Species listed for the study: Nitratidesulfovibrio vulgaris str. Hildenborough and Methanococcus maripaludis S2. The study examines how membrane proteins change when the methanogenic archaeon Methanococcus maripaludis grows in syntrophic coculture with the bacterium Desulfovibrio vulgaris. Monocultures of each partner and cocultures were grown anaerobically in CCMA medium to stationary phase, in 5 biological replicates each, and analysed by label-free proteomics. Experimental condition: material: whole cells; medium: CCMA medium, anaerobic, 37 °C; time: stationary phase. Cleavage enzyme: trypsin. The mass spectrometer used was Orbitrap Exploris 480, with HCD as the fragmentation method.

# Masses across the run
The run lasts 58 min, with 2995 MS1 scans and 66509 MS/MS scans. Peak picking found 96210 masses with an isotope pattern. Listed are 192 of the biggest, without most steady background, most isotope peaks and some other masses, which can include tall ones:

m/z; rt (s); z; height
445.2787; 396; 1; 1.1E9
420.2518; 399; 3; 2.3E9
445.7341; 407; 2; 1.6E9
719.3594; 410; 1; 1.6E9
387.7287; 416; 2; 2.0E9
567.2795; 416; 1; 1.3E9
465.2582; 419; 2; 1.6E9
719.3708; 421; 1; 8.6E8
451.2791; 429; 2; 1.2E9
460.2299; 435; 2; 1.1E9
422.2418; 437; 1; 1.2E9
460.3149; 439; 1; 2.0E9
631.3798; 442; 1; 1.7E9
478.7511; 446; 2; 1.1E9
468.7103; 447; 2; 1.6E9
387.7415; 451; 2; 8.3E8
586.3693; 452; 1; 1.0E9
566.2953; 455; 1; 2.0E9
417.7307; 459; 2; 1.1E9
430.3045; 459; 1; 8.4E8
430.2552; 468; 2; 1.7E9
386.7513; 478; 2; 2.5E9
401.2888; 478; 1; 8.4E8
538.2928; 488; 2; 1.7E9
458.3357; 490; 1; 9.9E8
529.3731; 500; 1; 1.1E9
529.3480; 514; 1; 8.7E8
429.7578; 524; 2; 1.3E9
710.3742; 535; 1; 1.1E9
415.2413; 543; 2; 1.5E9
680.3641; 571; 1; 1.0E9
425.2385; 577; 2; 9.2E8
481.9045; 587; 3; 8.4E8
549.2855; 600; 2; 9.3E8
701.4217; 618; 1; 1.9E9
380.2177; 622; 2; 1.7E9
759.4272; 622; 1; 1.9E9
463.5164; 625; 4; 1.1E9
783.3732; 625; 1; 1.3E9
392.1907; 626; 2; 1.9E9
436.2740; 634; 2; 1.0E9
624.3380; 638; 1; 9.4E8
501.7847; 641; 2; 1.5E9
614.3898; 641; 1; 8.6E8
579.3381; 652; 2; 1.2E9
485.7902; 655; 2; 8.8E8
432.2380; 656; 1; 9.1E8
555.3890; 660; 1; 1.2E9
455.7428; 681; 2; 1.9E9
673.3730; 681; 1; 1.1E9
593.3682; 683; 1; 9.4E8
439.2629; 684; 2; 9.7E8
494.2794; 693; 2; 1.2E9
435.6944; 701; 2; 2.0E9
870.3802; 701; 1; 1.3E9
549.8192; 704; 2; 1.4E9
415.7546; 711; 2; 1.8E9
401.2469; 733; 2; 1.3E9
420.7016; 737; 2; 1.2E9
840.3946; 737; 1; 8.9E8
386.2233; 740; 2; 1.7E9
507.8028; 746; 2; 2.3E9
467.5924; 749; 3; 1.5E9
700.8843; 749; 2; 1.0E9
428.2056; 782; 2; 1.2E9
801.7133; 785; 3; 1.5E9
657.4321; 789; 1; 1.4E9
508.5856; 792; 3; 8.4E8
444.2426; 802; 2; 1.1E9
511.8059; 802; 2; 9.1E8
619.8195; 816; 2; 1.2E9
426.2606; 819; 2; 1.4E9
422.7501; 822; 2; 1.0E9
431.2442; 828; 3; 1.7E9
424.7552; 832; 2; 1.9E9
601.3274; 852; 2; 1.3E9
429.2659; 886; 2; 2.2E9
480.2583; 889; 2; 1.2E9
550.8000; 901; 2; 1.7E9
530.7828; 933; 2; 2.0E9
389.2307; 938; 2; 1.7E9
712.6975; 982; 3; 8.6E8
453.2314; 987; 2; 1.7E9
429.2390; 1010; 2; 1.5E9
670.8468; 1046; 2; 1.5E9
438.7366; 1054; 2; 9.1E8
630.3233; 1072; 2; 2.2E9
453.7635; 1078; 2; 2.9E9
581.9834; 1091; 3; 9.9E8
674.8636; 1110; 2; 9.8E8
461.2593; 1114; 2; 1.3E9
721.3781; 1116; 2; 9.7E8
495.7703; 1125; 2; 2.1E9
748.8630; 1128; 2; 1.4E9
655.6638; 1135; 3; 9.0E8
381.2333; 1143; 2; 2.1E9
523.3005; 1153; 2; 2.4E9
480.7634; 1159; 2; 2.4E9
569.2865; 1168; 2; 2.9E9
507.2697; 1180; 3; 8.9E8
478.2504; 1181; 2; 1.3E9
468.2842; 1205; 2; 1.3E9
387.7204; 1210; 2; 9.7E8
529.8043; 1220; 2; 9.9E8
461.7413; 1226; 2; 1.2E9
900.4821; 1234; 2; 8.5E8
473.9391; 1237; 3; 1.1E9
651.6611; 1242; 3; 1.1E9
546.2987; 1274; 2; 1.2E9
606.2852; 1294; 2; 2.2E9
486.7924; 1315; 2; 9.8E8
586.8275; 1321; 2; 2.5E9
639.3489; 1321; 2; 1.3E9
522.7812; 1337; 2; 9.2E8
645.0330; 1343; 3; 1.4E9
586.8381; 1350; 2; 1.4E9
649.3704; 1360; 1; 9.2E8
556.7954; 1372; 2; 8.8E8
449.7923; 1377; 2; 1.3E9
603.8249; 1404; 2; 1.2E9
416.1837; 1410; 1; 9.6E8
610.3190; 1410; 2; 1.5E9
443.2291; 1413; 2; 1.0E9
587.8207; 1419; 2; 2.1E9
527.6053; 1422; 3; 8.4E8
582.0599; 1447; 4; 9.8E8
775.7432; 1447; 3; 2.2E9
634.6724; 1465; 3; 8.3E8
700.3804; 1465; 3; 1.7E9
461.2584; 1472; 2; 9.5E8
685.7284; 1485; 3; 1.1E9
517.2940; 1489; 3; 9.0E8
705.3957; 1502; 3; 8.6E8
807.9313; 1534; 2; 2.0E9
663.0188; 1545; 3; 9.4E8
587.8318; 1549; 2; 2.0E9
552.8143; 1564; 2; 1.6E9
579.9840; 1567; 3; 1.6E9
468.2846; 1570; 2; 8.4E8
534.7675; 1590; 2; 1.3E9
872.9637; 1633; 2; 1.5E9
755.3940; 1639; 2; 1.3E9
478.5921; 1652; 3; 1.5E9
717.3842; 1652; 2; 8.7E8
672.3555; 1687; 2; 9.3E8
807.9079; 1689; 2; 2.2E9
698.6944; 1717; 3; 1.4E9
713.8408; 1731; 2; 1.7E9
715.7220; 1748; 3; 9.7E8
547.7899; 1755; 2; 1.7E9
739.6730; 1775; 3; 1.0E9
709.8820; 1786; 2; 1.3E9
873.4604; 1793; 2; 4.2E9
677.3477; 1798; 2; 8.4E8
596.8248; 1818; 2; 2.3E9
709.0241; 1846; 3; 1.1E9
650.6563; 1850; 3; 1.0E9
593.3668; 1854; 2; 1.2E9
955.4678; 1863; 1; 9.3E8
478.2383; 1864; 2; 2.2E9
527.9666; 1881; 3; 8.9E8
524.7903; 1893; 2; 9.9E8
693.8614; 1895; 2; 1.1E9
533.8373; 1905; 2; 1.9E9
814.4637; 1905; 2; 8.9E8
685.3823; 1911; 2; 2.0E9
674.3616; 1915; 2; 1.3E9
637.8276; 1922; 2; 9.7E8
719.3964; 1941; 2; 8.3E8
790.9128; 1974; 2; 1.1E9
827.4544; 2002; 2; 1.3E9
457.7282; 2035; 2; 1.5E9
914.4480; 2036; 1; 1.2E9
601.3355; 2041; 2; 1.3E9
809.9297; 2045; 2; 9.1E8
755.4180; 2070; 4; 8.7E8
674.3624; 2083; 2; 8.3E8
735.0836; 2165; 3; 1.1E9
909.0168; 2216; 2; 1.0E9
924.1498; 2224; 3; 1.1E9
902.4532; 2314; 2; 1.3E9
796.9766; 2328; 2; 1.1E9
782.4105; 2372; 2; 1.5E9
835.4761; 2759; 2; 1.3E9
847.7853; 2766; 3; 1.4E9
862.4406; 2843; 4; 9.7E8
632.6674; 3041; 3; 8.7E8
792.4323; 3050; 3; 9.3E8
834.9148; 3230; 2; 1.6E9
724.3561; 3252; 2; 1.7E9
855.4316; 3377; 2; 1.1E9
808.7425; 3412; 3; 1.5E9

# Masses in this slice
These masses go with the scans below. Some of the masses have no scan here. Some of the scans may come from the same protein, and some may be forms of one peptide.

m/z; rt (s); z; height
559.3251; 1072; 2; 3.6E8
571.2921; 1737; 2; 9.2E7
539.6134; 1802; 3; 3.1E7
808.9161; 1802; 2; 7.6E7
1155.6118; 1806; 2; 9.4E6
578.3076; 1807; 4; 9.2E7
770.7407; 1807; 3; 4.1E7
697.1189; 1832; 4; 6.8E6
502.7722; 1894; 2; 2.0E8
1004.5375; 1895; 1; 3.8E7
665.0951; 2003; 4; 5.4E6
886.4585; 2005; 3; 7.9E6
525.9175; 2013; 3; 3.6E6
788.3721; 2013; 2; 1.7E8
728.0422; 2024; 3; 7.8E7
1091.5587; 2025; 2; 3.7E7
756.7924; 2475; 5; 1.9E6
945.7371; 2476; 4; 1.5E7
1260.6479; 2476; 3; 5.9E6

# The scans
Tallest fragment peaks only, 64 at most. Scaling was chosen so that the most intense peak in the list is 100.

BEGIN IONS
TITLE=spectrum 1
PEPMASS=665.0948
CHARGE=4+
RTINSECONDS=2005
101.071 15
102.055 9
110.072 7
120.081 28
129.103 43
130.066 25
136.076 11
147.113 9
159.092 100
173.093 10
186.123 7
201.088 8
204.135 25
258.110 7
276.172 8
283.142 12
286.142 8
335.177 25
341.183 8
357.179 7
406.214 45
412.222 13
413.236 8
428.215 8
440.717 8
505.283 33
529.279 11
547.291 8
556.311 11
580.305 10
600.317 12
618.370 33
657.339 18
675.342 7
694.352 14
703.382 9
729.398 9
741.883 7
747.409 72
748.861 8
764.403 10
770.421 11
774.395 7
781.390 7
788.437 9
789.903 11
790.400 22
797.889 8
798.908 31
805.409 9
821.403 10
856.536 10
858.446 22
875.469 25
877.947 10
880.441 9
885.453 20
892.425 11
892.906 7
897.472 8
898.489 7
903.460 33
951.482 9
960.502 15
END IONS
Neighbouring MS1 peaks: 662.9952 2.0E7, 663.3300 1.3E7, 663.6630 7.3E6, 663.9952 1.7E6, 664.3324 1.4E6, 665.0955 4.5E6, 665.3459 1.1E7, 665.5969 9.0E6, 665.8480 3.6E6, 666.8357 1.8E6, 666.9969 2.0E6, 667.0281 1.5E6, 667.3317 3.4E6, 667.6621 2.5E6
Rank 1: EAFKAAGLDPDKAPANWQELVAMGK
Match confidence: 99%
Next best: none close
Explained peaks: 101.07 (immonium Q), 102.06 (a1+), 120.08 (immonium F), 129.10 (y1-H2O+), 147.11 (y1+), 159.09 (immonium W), 173.09 (a2+), 186.12 (y2-H2O+), 201.09 (b2+), 204.14 (y2+), 258.11 (int QE), 276.17 (int FK), 283.14 (int PAN), 286.14 (int GLD), 335.18 (y3+), 341.18 (int PDK), 357.18 (int AGLD), 406.21 (y4+), 412.22 (int PDKA), 505.28 (y5+), 529.28 (b5-H2O+), 547.29 (b5+), 600.32 (b6-H2O+), 618.37 (y6+), 657.34 (b7-H2O+), 675.34 (b7+), 729.40 (y7-H2O+), 741.88 (b15++), 747.41 (y7+), 770.42 (b8-H2O+), 788.44 (b8+), 789.90 (b16-H2O++), 790.40 (b16-NH3++), 798.91 (b16++), 858.45 (y8-NH3+), 875.47 (y8+), 877.95 (y16++), 885.45 (b9-H2O+), 903.46 (b9+)

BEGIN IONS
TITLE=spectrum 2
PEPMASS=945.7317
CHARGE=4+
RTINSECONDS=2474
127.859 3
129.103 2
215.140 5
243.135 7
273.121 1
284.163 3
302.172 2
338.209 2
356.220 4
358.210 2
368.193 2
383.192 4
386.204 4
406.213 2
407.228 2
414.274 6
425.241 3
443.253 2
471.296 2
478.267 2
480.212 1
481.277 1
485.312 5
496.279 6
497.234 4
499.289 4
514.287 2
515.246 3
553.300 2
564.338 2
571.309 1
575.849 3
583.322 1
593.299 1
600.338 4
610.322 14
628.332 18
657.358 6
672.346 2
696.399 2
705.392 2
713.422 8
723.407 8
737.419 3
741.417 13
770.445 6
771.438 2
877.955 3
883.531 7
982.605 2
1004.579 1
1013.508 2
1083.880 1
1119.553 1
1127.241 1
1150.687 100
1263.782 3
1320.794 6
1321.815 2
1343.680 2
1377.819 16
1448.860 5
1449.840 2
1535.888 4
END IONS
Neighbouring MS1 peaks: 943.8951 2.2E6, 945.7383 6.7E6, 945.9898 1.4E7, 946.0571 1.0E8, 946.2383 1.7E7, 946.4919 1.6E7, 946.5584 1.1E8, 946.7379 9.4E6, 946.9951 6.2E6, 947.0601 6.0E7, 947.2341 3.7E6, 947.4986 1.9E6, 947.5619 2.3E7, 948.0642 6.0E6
Rank 1: STIVMYWNKEAFKAAGLDPDKAPANWQELVAMGK
Match confidence: 60%
Next best: none close
Explained peaks: 129.10 (y1-H2O+), 284.16 (b3-H2O+), 302.17 (b3+), 406.21 (y4+), 672.35 (y12++), 877.96 (y16++), 1013.51 (b18++), 1119.55 (b20++), 1127.24 (y30+++), 1343.68 (y12+)
Further peaks fit a co-eluting peptide: EILSAGGIPAVIIGDAPGIK (2+), giving 243.14 (b2+), 356.22 (b3+), 414.27 (y4+), 443.25 (b4+), 485.31 (y5+), 514.29 (b5+), 571.31 (b6+), 600.34 (y6+), 628.33 (b7+), 657.36 (y7+), 741.42 (b8+), 770.45 (y8+), 883.53 (y9+), 1150.69 (y12+), 1320.79 (y14+), 1377.82 (y15+), 1448.86 (y16+), 1535.89 (y17+)

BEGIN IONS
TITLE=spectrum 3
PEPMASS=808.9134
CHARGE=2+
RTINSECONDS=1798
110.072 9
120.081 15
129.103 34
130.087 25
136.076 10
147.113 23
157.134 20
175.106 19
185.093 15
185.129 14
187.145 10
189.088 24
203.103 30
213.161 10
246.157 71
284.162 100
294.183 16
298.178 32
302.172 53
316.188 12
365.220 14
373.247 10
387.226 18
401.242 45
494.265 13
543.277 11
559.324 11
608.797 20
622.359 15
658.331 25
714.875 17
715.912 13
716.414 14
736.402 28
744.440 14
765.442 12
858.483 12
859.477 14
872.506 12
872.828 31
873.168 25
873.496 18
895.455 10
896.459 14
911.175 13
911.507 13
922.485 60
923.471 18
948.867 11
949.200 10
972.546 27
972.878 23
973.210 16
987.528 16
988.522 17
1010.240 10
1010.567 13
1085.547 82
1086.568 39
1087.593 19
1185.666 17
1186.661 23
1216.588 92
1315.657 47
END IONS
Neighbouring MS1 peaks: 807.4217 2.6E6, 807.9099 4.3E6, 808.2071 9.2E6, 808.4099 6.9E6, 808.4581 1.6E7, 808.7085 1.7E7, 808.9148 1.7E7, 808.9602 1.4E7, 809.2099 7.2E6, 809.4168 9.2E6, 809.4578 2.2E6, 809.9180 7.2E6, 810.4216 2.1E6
Rank 1: STIVMYWNKEAFK
Match confidence: 99%
Next best: none close
Explained peaks: 120.08 (immonium F), 129.10 (y1-H2O+), 130.09 (y1-NH3+), 136.08 (immonium Y), 147.11 (y1+), 189.09 (b2+), 213.16 (int IV), 284.16 (b3-H2O+), 294.18 (y2+), 302.17 (b3+), 365.22 (y3+), 373.25 (a4+), 401.24 (b4+), 494.27 (y4+), 543.28 (y8++), 608.80 (y9++), 622.36 (y5+), 658.33 (y10++), 714.88 (y11++), 736.40 (y6+), 922.49 (y7+), 1085.55 (y8+), 1216.59 (y9+), 1315.66 (y10+)
Further peaks fit a co-eluting peptide: TTIAIDPVTRIEGHLKAEVVVENGKVVDAR (4+), giving 203.10 (b2+), 246.16 (y2+), 316.19 (b3+), 387.23 (b4+), 559.32 (y5+), 744.44 (y7+), 858.48 (y8+), 987.53 (y9+), 1185.67 (y11+)

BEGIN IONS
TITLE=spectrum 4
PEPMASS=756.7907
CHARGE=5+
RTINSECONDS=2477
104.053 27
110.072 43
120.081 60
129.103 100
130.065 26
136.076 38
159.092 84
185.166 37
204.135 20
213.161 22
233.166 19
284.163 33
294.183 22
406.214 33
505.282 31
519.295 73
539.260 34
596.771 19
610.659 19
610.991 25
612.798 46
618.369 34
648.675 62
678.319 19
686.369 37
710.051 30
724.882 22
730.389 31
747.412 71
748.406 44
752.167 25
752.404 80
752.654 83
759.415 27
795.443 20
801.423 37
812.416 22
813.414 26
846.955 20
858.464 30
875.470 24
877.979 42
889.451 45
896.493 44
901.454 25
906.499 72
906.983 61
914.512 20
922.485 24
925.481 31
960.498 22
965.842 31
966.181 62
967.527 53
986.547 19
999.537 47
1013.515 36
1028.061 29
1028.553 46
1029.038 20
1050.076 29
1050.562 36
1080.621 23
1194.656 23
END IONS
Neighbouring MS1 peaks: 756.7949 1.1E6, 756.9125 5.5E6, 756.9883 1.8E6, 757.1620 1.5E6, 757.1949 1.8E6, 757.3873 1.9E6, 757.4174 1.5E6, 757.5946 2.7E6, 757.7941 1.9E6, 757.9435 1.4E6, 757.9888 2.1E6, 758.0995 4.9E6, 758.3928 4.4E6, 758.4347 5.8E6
Compared with scan 1, this peptide measures about 1122.57 Da heavier. Recurring here: that scan's y2+, y4+, y5+, y6+, y7+ and y8+.
Rank 1: STIVMYWNKEAFKAAGLDPDKAPANWQELVAMGK
Match confidence: 60%
Next best: none close
Explained peaks: 104.05 (immonium M), 120.08 (immonium F), 129.10 (y1-H2O+), 136.08 (immonium Y), 159.09 (immonium W), 204.14 (y2+), 284.16 (b3-H2O+), 406.21 (y4+), 505.28 (y5+), 618.37 (y6+), 730.39 (y7-NH3+), 747.41 (y7+), 875.47 (y8+), 1013.52 (b18++)
Further peaks fit a co-eluting peptide: KPEDVDKLTWGPLNVHNLATYLPQFK (4+), giving 294.18 (y2+), 519.30 (y4+), 795.44 (y6+), 812.42 (b7+), 896.49 (y7+), 967.53 (y8+), 1080.62 (y9+), 1194.66 (y10+)

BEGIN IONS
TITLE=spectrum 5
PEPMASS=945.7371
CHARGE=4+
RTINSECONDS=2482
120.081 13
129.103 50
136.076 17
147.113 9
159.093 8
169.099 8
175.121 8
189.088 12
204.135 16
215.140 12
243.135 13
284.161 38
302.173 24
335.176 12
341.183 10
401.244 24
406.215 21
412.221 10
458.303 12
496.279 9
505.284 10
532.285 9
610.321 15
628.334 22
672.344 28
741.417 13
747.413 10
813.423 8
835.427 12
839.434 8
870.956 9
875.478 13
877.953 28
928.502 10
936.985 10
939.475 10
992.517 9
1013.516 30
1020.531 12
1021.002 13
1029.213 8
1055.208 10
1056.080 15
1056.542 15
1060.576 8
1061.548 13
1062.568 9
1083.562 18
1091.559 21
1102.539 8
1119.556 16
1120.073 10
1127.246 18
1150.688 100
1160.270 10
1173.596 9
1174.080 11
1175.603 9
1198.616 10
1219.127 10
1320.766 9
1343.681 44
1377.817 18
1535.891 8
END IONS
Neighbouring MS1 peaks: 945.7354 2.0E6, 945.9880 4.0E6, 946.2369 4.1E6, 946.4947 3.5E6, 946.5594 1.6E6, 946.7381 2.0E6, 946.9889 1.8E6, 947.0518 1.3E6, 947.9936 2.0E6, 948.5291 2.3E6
Compared with scan 1, the neutral mass is about 1122.57 Da heavier. The peaks in common include that scan's y1+, y2+, y3+, y4+, y5+, y7+, y8+ and y16++.
Rank 1: STIVMYWNKEAFKAAGLDPDKAPANWQELVAMGK
Match confidence: 99%
Next best: none close
Explained peaks: 120.08 (immonium F), 129.10 (y1-H2O+), 136.08 (immonium Y), 147.11 (y1+), 159.09 (immonium W), 169.10 (int AP), 189.09 (b2+), 204.14 (y2+), 215.14 (int TI), 284.16 (b3-H2O+), 302.17 (b3+), 335.18 (y3+), 341.18 (int PDK), 401.24 (b4+), 406.22 (y4+), 412.22 (int PDKA), 505.28 (y5+), 532.29 (b5+), 672.34 (y12++), 747.41 (y7+), 835.43 (b14++), 870.96 (b15++), 875.48 (y8+), 877.95 (y16++), 1013.52 (b18++), 1020.53 (y19++), 1029.21 (y28+++), 1061.55 (y9+), 1083.56 (y29+++), 1091.56 (y21++), 1119.56 (b20++), 1127.25 (y30+++), 1160.27 (y31+++), 1175.60 (y10+), 1219.13 (b22++), 1343.68 (y12+)
Further peaks fit a co-eluting peptide: EILSAGGIPAVIIGDAPGIK (2+), giving 243.14 (b2+), 628.33 (b7+), 741.42 (b8+), 1150.69 (y12+), 1377.82 (y15+), 1535.89 (y17+)

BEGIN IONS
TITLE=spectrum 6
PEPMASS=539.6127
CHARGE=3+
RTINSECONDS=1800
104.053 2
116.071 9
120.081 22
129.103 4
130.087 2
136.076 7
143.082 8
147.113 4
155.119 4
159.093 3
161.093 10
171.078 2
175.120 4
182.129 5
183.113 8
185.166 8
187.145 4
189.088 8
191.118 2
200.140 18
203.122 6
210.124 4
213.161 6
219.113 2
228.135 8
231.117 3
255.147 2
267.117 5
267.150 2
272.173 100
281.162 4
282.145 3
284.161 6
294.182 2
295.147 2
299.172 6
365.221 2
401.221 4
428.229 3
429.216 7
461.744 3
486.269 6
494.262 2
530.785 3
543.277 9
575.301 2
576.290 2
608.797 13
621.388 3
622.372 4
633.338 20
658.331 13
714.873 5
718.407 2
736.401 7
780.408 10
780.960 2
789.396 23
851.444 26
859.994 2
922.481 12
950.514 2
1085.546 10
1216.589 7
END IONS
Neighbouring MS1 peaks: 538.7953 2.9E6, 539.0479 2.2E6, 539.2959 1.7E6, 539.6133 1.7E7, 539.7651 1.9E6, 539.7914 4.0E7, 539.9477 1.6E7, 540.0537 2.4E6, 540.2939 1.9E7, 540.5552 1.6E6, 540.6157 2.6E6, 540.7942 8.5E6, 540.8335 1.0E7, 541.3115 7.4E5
The same neutral mass as scan 3, at another charge and at about the same time. Recurring here: scan 3's y6+, y7+, y8+, y8++, y9+, y9++, y10++ and y11++.
Rank 1: STIVMYWNKEAFK
Match confidence: 99%
Next best: none close
Explained peaks: 104.05 (immonium M), 120.08 (immonium F), 129.10 (y1-H2O+), 130.09 (y1-NH3+), 136.08 (immonium Y), 147.11 (y1+), 159.09 (immonium W), 161.09 (a2+), 171.08 (b2-H2O+), 183.11 (y3++), 189.09 (b2+), 284.16 (b3-H2O+), 294.18 (y2+), 365.22 (y3+), 461.74 (y7++), 494.26 (y4+), 543.28 (y8++), 608.80 (y9++), 658.33 (y10++), 714.87 (y11++), 736.40 (y6+), 922.48 (y7+), 1085.55 (y8+), 1216.59 (y9+)
Further peaks fit a co-eluting peptide: QVAFFVDPR (2+), giving 175.12 (y1+), 228.14 (b2+), 272.17 (y2+), 299.17 (b3+), 486.27 (y4+), 633.34 (y5+), 780.41 (y6+), 851.44 (y7+), 950.51 (y8+)

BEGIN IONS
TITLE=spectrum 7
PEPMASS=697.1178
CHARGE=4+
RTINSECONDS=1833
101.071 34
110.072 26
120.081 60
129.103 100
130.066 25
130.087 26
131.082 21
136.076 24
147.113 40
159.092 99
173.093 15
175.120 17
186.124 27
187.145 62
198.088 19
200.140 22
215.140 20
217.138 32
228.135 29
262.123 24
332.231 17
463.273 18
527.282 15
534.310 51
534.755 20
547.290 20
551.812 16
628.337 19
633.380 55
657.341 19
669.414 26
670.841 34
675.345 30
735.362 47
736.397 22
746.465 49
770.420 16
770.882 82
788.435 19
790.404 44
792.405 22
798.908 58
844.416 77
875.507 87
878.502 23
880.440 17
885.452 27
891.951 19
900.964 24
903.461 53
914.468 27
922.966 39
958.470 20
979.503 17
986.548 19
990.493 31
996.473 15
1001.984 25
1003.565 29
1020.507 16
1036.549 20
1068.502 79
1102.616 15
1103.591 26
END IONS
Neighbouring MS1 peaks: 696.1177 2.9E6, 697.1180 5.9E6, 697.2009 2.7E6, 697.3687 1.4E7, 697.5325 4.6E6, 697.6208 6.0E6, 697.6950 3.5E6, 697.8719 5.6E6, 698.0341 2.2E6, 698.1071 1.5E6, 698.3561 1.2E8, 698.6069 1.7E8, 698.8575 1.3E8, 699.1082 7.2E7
Against scan 1, the neutral mass is about 128.09 Da heavier. The peaks in common include scan 1's b5+, b7+, b8+, b9+, b16++ and y1+. Moved by the same mass: that scan's y2+ to 332.23 (y3+ here), y3+ to 463.27 (y4+ here), y4+ to 534.31 (y5+ here), y5+ to 633.38 (y6+ here), y6+ to 746.47 (y7+ here).
Rank 1: EAFKAAGLDPDKAPANWQELVAMGKK
Match confidence: 99%
Next best: none close
Explained peaks: 101.07 (immonium Q), 120.08 (immonium F), 129.10 (y1-H2O+), 130.09 (y1-NH3+), 147.11 (y1+), 159.09 (immonium W), 173.09 (a2+), 186.12 (int GK), 200.14 (int KA), 332.23 (y3+), 463.27 (y4+), 534.31 (y5+), 547.29 (b5+), 628.34 (y17+++), 633.38 (y6+), 657.34 (b7-H2O+), 675.35 (b7+), 736.40 (y13++), 746.47 (y7+), 770.42 (b8-H2O+), 788.44 (b8+), 798.91 (b16++), 875.51 (y8+), 885.45 (b9-H2O+), 891.95 (b17++), 903.46 (b9+), 986.55 (y9-NH3+), 1003.57 (y9+), 1020.51 (b19++)

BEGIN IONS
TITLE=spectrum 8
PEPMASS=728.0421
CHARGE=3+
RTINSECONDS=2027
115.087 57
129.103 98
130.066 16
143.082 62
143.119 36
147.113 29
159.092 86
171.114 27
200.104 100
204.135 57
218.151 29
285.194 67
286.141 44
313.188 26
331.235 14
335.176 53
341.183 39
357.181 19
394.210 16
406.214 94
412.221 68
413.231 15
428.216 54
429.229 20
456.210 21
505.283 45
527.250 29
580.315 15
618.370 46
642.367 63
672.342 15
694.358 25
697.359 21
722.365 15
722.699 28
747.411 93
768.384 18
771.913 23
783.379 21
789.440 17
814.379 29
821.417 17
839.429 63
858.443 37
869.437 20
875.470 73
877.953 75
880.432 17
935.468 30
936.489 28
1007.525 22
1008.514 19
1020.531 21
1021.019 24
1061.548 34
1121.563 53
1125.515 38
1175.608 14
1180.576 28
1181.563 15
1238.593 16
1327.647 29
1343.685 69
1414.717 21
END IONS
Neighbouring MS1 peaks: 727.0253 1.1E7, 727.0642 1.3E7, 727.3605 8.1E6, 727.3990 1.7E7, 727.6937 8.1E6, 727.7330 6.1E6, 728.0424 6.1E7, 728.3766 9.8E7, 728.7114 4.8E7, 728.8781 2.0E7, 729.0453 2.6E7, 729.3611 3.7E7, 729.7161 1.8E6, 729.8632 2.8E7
Against scan 1, the neutral mass is about 475.25 Da lighter. Recurring here: scan 1's y2+, y3+, y4+, y5+, y6+, y7+, y8+ and y16++. Moved by the same mass: that scan's b8+ to 313.19 (b4+ here), b9+ to 428.22 (b5+ here).
Rank 1: AAGLDPDKAPANWQELVAMGK
Match confidence: 99%
Next best: none close
Explained peaks: 115.09 (a2+), 129.10 (y1-H2O+), 143.08 (b2+), 143.12 (int GL-CO), 147.11 (y1+), 159.09 (immonium W), 171.11 (int GL), 200.10 (b3+), 204.14 (y2+), 285.19 (a4+), 286.14 (int GLD), 313.19 (b4+), 335.18 (y3+), 341.18 (int PDK), 357.18 (int AGLD), 406.21 (y4+), 412.22 (int PDKA), 428.22 (b5+), 429.23 (y8-H2O++), 456.21 (int DPDK), 505.28 (y5+), 580.32 (int PDKAPA), 618.37 (y6+), 672.34 (y12++), 722.37 (parent-NH3+++), 722.70 (parent-NH3+++ iso1), 747.41 (y7+), 771.91 (y14++), 821.42 (b9-H2O+), 839.43 (b9+), 858.44 (y8-NH3+), 869.44 (y16-NH3++), 875.47 (y8+), 877.95 (y16++), 935.47 (y17++), 936.49 (b10+), 1007.53 (b11+), 1061.55 (y9+), 1121.56 (b12+), 1343.69 (y12+), 1414.72 (y13+)

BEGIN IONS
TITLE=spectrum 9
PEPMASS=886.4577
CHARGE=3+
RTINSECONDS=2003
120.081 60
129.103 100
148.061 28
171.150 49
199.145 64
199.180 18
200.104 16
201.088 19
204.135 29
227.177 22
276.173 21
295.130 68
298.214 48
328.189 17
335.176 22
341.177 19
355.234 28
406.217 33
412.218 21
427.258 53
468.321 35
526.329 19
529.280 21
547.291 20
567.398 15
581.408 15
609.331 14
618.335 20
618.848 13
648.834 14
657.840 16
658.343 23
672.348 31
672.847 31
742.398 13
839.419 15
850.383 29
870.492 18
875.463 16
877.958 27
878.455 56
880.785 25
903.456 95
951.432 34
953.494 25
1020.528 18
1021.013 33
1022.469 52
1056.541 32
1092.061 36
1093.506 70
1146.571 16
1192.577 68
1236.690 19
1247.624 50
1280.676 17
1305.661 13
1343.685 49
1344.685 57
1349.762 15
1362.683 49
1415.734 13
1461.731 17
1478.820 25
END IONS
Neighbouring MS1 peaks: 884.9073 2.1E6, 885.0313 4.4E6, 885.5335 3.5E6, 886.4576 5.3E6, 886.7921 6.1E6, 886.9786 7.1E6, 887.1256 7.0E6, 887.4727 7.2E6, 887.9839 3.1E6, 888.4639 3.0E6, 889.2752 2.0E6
The same neutral mass as scan 1, in a different charge state and at about the same time. The peaks in common include that scan's b2+, b5+, b9+, y2+, y3+, y4+, y8+ and y16++.
Rank 1: EAFKAAGLDPDKAPANWQELVAMGK
Match confidence: 90%
Next best: none close
Explained peaks: 120.08 (immonium F), 129.10 (y1-H2O+), 200.10 (int AAG), 201.09 (b2+), 204.14 (y2+), 335.18 (y3+), 406.22 (y4+), 412.22 (int PDKA), 529.28 (b5-H2O+), 547.29 (b5+), 618.34 (b6+), 648.83 (b13-H2O++), 657.84 (b13++), 658.34 (b13++ iso1), 672.35 (y12++), 672.85 (y12++ iso1), 875.46 (y8+), 877.96 (y16++), 878.46 (y16++ iso1), 880.79 (parent-NH3+++), 903.46 (b9+), 1020.53 (y19++), 1247.62 (b24-NH3++), 1343.69 (y12+), 1344.69 (y12+ iso1)
Further peaks fit a co-eluting peptide: LIAIGIVAATGDETATEK (2+), giving 227.18 (b2+), 298.21 (b3+), 468.32 (b5+), 581.41 (b6+), 850.38 (y8+), 951.43 (y9+), 1022.47 (y10+), 1093.51 (y11+), 1192.58 (y12+), 1305.66 (y13+), 1362.68 (y14+)

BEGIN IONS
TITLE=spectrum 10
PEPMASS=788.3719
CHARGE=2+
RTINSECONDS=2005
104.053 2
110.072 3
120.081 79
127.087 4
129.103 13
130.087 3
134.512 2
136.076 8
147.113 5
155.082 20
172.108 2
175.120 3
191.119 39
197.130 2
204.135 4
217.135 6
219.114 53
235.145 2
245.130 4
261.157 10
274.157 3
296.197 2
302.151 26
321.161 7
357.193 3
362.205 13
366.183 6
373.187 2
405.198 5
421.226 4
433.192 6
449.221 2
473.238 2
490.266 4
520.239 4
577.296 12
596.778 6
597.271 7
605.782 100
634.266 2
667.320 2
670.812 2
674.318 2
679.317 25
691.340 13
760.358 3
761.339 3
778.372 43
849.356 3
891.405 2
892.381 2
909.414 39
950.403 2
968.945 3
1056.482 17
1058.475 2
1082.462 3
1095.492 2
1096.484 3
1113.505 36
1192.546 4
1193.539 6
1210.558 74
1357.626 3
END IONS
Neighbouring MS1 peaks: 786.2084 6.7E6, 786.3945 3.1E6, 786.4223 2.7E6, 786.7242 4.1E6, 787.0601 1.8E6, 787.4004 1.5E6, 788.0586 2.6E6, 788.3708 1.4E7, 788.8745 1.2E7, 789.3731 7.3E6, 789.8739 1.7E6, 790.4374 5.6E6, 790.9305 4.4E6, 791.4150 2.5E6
Rank 1: AFFPGFMSNSQTGGK
Match confidence: 99%
Next best: none close
Explained peaks: 104.05 (immonium M), 120.08 (immonium F), 127.09 (int PG-CO), 129.10 (y1-H2O+), 130.09 (y1-NH3+), 147.11 (y1+), 155.08 (int PG), 191.12 (a2+), 204.14 (y2+), 217.14 (int FP-CO), 219.11 (b2+), 245.13 (int FP), 261.16 (y3+), 302.15 (int FPG), 362.21 (y4+), 366.18 (b3+), 433.19 (int PGFM), 449.22 (int FFPG), 473.24 (y5-NH3+), 490.27 (y5+), 577.30 (y6+), 596.78 (y12-H2O++), 597.27 (y12-NH3++), 605.78 (y12++), 634.27 (int PGFMSN), 674.32 (y7-NH3+), 679.32 (y13++), 691.34 (y7+), 760.36 (y8-H2O+), 761.34 (y8-NH3+), 778.37 (y8+), 891.41 (y9-H2O+), 892.38 (y9-NH3+), 909.41 (y9+), 1056.48 (y10+), 1095.49 (y11-H2O+), 1096.48 (y11-NH3+), 1113.51 (y11+), 1192.55 (y12-H2O+), 1193.54 (y12-NH3+), 1210.56 (y12+), 1357.63 (y13+)

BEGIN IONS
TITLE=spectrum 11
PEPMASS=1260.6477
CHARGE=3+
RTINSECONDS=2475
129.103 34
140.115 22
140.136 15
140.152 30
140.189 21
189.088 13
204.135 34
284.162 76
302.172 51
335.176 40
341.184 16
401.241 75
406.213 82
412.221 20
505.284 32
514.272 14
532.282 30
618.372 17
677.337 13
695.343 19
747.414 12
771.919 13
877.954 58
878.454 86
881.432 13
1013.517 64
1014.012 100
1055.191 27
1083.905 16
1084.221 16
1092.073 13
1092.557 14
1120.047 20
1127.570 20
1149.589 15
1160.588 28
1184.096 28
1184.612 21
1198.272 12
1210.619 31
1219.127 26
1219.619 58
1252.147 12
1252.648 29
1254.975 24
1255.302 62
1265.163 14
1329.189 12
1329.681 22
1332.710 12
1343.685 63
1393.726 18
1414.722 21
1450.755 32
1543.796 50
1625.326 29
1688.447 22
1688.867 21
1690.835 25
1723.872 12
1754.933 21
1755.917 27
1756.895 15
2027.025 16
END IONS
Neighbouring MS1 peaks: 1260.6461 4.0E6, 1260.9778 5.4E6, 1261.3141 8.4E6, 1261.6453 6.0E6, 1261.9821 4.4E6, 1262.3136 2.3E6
The same neutral mass as scan 5, in a different charge state and at about the same time. Recurring here: scan 5's b22++, y2+, y3+, y4+, y5+, y7+, y12+ and y16++.
Rank 1: STIVMYWNKEAFKAAGLDPDKAPANWQELVAMGK
Match confidence: 99%
Next best: none close
Explained peaks: 129.10 (y1-H2O+), 189.09 (b2+), 204.14 (y2+), 284.16 (b3-H2O+), 302.17 (b3+), 335.18 (y3+), 341.18 (int PDK), 401.24 (b4+), 406.21 (y4+), 412.22 (int PDKA), 505.28 (y5+), 514.27 (b5-H2O+), 532.28 (b5+), 618.37 (y6+), 677.34 (b6-H2O+), 695.34 (b6+), 747.41 (y7+), 771.92 (y14++), 877.95 (y16++), 878.45 (y16++ iso1), 881.43 (b7+), 1013.52 (b18++), 1014.01 (b18++ iso1), 1210.62 (b22-NH3++), 1219.13 (b22++), 1219.62 (b22++ iso1), 1254.98 (parent-NH3+++), 1255.30 (parent-NH3+++ iso1), 1329.19 (y25++), 1329.68 (y25++ iso1), 1343.69 (y12+), 1414.72 (y13+), 1723.87 (b15-NH3+)

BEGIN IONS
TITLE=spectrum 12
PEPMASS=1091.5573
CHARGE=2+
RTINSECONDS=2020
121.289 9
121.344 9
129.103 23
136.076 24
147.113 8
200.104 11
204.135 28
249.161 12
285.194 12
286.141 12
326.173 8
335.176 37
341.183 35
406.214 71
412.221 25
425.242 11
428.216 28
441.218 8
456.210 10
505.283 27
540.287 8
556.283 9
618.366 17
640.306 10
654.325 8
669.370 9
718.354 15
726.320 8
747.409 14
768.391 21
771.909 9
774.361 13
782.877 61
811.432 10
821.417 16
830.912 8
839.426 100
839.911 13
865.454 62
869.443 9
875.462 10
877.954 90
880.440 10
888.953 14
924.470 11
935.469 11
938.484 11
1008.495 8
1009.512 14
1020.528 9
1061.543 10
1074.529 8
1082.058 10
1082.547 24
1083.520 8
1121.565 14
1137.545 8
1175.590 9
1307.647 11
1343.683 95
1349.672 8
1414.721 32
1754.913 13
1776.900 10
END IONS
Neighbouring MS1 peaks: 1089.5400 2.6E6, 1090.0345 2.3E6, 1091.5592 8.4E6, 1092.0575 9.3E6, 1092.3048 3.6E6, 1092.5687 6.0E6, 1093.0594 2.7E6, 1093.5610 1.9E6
Same neutral mass as scan 8, in a different charge state and at about the same time. The peaks in common include scan 8's y7+, y8+, y9+, y12+, y13+, y14++, y16++ and y17++.
Rank 1: AAGLDPDKAPANWQELVAMGK
Match confidence: 99%
Next best: none close
Explained peaks: 129.10 (y1-H2O+), 147.11 (y1+), 200.10 (b3+), 204.14 (y2+), 286.14 (int GLD), 326.17 (int LDP), 335.18 (y3+), 341.18 (int PDK), 406.21 (y4+), 412.22 (int PDKA), 428.22 (b5+), 456.21 (int DPDK), 505.28 (y5+), 618.37 (y6+), 654.33 (b13++), 718.35 (b14++), 726.32 (int PANWQE), 747.41 (y7+), 768.39 (b8+), 771.91 (y14++), 774.36 (b15-NH3++), 782.88 (b15++), 811.43 (a9+), 821.42 (b9-H2O+), 830.91 (b16-NH3++), 839.43 (b9+), 869.44 (y16-NH3++), 875.46 (y8+), 877.95 (y16++), 880.44 (b17-NH3++), 888.95 (b17++), 924.47 (b18++), 935.47 (y17++), 1020.53 (y19++), 1061.54 (y9+), 1082.55 (parent-H2O++), 1121.57 (b12+), 1175.59 (y10+), 1307.65 (b13+), 1343.68 (y12+), 1414.72 (y13+), 1776.90 (b17+)

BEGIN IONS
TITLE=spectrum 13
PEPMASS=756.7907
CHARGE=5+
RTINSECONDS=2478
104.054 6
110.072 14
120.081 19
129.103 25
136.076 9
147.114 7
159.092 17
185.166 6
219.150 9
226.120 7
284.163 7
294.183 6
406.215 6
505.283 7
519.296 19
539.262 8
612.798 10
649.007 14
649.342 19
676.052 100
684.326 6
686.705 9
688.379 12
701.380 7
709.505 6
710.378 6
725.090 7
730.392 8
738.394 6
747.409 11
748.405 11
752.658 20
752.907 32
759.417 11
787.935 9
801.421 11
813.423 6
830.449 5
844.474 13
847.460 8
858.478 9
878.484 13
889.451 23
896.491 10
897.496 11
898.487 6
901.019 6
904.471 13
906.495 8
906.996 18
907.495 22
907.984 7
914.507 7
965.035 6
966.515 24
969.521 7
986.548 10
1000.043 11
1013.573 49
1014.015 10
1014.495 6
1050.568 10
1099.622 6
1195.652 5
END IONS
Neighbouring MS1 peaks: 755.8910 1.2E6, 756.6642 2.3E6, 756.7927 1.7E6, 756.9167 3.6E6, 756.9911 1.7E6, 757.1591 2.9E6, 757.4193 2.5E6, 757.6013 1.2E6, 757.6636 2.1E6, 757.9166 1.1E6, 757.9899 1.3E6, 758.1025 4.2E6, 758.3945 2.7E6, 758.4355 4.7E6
Same neutral mass as scan 5, in a different charge state and at about the same time. Recurring here: that scan's y1+, y4+, y5+ and y7+.
Rank 1: STIVMYWNKEAFKAAGLDPDKAPANWQELVAMGK
Match confidence: 60%
Next best: none close
Explained peaks: 104.05 (immonium M), 120.08 (immonium F), 129.10 (y1-H2O+), 136.08 (immonium Y), 147.11 (y1+), 159.09 (immonium W), 284.16 (b3-H2O+), 406.22 (y4+), 505.28 (y5+), 730.39 (y7-NH3+), 747.41 (y7+)

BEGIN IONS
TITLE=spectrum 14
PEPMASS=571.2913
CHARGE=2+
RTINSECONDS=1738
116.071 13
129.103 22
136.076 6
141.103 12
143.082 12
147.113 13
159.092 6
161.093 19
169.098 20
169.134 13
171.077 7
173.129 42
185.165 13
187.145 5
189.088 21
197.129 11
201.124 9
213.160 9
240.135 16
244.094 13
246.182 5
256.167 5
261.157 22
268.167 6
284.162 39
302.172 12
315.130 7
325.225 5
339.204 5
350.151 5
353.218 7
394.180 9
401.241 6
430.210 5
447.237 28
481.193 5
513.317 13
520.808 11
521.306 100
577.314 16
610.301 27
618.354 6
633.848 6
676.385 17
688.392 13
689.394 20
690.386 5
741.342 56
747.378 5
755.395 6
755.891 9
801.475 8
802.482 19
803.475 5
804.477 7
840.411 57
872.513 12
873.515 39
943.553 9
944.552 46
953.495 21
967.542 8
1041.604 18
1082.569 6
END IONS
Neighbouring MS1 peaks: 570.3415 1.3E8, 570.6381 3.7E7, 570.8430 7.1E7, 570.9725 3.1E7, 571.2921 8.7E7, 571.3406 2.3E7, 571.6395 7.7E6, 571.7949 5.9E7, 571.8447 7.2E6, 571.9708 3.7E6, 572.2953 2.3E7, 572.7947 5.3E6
Relative to scan 3, this peptide measures about 475.24 Da lighter. Recurring here: scan 3's b2+, b3+, b4+ and y1+. Moved by the same mass: scan 3's y6+ to 261.16 (y2+ here), y7+ to 447.24 (y3+ here), y8+ to 610.30 (y4+ here), y9+ to 741.34 (y5+ here), y10+ to 840.41 (y6+ here).
Rank 1: STIVMYWNK
Match confidence: 99%
Next best: none close
Explained peaks: 129.10 (y1-H2O+), 136.08 (immonium Y), 147.11 (y1+), 159.09 (immonium W), 161.09 (a2+), 171.08 (b2-H2O+), 189.09 (b2+), 261.16 (y2+), 284.16 (b3-H2O+), 302.17 (b3+), 394.18 (int VMY), 401.24 (b4+), 430.21 (y3-NH3+), 447.24 (y3+), 481.19 (int MYW), 610.30 (y4+), 741.34 (y5+), 840.41 (y6+), 953.50 (y7+)
Further peaks fit a co-eluting peptide: VPAALAEELVK (2+), giving 197.13 (b2+), 246.18 (y2+), 268.17 (b3+), 339.20 (b4+), 688.39 (y6+), 801.48 (y7+), 872.51 (y8+), 943.55 (y9+)

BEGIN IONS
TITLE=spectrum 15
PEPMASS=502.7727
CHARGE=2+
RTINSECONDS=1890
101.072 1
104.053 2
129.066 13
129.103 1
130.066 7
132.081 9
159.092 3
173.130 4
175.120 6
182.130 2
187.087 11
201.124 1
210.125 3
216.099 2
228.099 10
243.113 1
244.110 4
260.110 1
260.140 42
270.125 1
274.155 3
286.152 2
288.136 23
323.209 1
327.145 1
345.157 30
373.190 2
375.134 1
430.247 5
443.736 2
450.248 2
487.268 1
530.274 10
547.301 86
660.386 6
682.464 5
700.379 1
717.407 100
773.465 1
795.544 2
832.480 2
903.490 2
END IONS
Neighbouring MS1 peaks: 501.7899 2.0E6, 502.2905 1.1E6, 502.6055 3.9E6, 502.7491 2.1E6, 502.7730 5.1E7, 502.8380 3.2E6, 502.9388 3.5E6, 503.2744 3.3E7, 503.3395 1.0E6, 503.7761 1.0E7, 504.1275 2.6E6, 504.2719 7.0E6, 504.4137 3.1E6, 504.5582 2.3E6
Rank 1: TWGIPFQR
Match confidence: 99%
Next best: none close
Explained peaks: 101.07 (immonium Q), 159.09 (immonium W), 175.12 (y1+), 244.11 (int WG), 260.14 (a2+), 270.13 (b2-H2O+), 274.16 (y4++), 286.15 (y2-NH3+), 288.14 (b2+), 327.15 (b3-H2O+), 345.16 (b3+), 373.19 (int PFQ), 443.74 (y7-NH3++), 450.25 (y3+), 530.27 (y4-NH3+), 547.30 (y4+), 660.39 (y5+), 700.38 (y6-NH3+), 717.41 (y6+), 903.49 (y7+)

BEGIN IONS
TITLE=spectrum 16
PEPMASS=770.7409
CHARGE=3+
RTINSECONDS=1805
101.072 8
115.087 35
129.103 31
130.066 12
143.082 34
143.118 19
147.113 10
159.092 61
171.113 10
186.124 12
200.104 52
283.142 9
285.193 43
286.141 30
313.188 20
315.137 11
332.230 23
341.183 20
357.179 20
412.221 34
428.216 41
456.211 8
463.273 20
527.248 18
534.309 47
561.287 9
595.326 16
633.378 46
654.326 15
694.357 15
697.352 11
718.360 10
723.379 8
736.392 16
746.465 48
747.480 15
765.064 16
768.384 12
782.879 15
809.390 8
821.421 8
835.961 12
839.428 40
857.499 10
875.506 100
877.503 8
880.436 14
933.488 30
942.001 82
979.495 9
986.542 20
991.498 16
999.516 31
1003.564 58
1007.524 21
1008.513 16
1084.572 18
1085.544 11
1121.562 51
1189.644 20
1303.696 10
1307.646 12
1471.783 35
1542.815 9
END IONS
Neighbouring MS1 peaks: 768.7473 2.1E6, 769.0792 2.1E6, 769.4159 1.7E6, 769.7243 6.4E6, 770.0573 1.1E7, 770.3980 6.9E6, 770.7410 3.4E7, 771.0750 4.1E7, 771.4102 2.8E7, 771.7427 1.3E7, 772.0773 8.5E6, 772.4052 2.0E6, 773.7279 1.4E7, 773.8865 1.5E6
Compared with scan 8, this peptide measures about 128.10 Da heavier. Shared peaks include scan 8's b2+, b3+, b4+, b5+, b9+, b11+, b12+ and y1+. Moved by the same mass: scan 8's y2+ to 332.23 (y3+ here), y3+ to 463.27 (y4+ here), y4+ to 534.31 (y5+ here), y5+ to 633.38 (y6+ here), y6+ to 746.47 (y7+ here).
Rank 1: AAGLDPDKAPANWQELVAMGKK
Match confidence: 99%
Next best: none close
Explained peaks: 101.07 (immonium Q), 115.09 (a2+), 129.10 (y1-H2O+), 143.08 (b2+), 143.12 (int GL-CO), 147.11 (y1+), 159.09 (immonium W), 171.11 (int GL), 186.12 (int GK), 200.10 (b3+), 283.14 (int PAN), 285.19 (a4+), 286.14 (int GLD), 313.19 (b4+), 332.23 (y3+), 341.18 (int PDK), 357.18 (int AGLD), 412.22 (int PDKA), 428.22 (b5+), 456.21 (int DPDK), 463.27 (y4+), 534.31 (y5+), 561.29 (b12++), 595.33 (y10++), 633.38 (y6+), 654.33 (b13++), 718.36 (b14++), 723.38 (y20+++), 736.39 (y13++), 746.47 (y7+), 765.06 (parent-NH3+++), 768.38 (b8+), 782.88 (b15++), 821.42 (b9-H2O+), 835.96 (y15++), 839.43 (b9+), 857.50 (y8-H2O+), 875.51 (y8+), 880.44 (b17-NH3++), 933.49 (y17-NH3++), 942.00 (y17++), 986.54 (y9-NH3+), 999.52 (y18++), 1003.56 (y9+), 1007.52 (b11+), 1084.57 (y20++), 1121.56 (b12+), 1189.64 (y10+), 1303.70 (y11+), 1307.65 (b13+), 1471.78 (y13+), 1542.82 (y14+)

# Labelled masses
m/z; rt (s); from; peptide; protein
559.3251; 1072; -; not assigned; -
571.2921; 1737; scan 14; STIVMYWNK; ABC transporter, periplasmic substrate-binding protein (Q725I7)
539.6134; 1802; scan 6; STIVMYWNKEAFK; ABC transporter, periplasmic substrate-binding protein (Q725I7)
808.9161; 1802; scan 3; STIVMYWNKEAFK; ABC transporter, periplasmic substrate-binding protein (Q725I7)
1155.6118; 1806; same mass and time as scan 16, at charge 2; AAGLDPDKAPANWQELVAMGKK; ABC transporter, periplasmic substrate-binding protein (Q725I7)
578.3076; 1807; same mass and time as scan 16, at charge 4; AAGLDPDKAPANWQELVAMGKK; ABC transporter, periplasmic substrate-binding protein (Q725I7)
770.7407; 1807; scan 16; AAGLDPDKAPANWQELVAMGKK; ABC transporter, periplasmic substrate-binding protein (Q725I7)
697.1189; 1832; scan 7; EAFKAAGLDPDKAPANWQELVAMGKK; ABC transporter, periplasmic substrate-binding protein (Q725I7)
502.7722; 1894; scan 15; TWGIPFQR; ABC transporter, periplasmic substrate-binding protein (Q725I7)
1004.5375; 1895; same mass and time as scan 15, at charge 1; TWGIPFQR; ABC transporter, periplasmic substrate-binding protein (Q725I7)
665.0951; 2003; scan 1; EAFKAAGLDPDKAPANWQELVAMGK; ABC transporter, periplasmic substrate-binding protein (Q725I7)
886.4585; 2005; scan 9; EAFKAAGLDPDKAPANWQELVAMGK; ABC transporter, periplasmic substrate-binding protein (Q725I7)
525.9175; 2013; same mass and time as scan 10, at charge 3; AFFPGFMSNSQTGGK; ABC transporter, periplasmic substrate-binding protein (Q725I7)
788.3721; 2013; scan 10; AFFPGFMSNSQTGGK; ABC transporter, periplasmic substrate-binding protein (Q725I7)
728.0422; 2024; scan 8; AAGLDPDKAPANWQELVAMGK; ABC transporter, periplasmic substrate-binding protein (Q725I7)
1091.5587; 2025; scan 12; AAGLDPDKAPANWQELVAMGK; ABC transporter, periplasmic substrate-binding protein (Q725I7)
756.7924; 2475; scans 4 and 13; STIVMYWNKEAFKAAGLDPDKAPANWQELVAMGK (uncertain); ABC transporter, periplasmic substrate-binding protein (Q725I7), if the peptide is right
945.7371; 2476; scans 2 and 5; STIVMYWNKEAFKAAGLDPDKAPANWQELVAMGK; ABC transporter, periplasmic substrate-binding protein (Q725I7)
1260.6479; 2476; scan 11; STIVMYWNKEAFKAAGLDPDKAPANWQELVAMGK; ABC transporter, periplasmic substrate-binding protein (Q725I7)

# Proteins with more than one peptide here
- Scans 1, 3, 5, 6, 7, 8, 9, 10, 11, 12, 14, 15 and 16: 9 peptides of ABC transporter, periplasmic substrate-binding protein (DVU_3162, Q725I7, Nitratidesulfovibrio vulgaris). These scans cover residues 125-182 of its 431 residues. Scans 2, 4 and 13 may belong here too.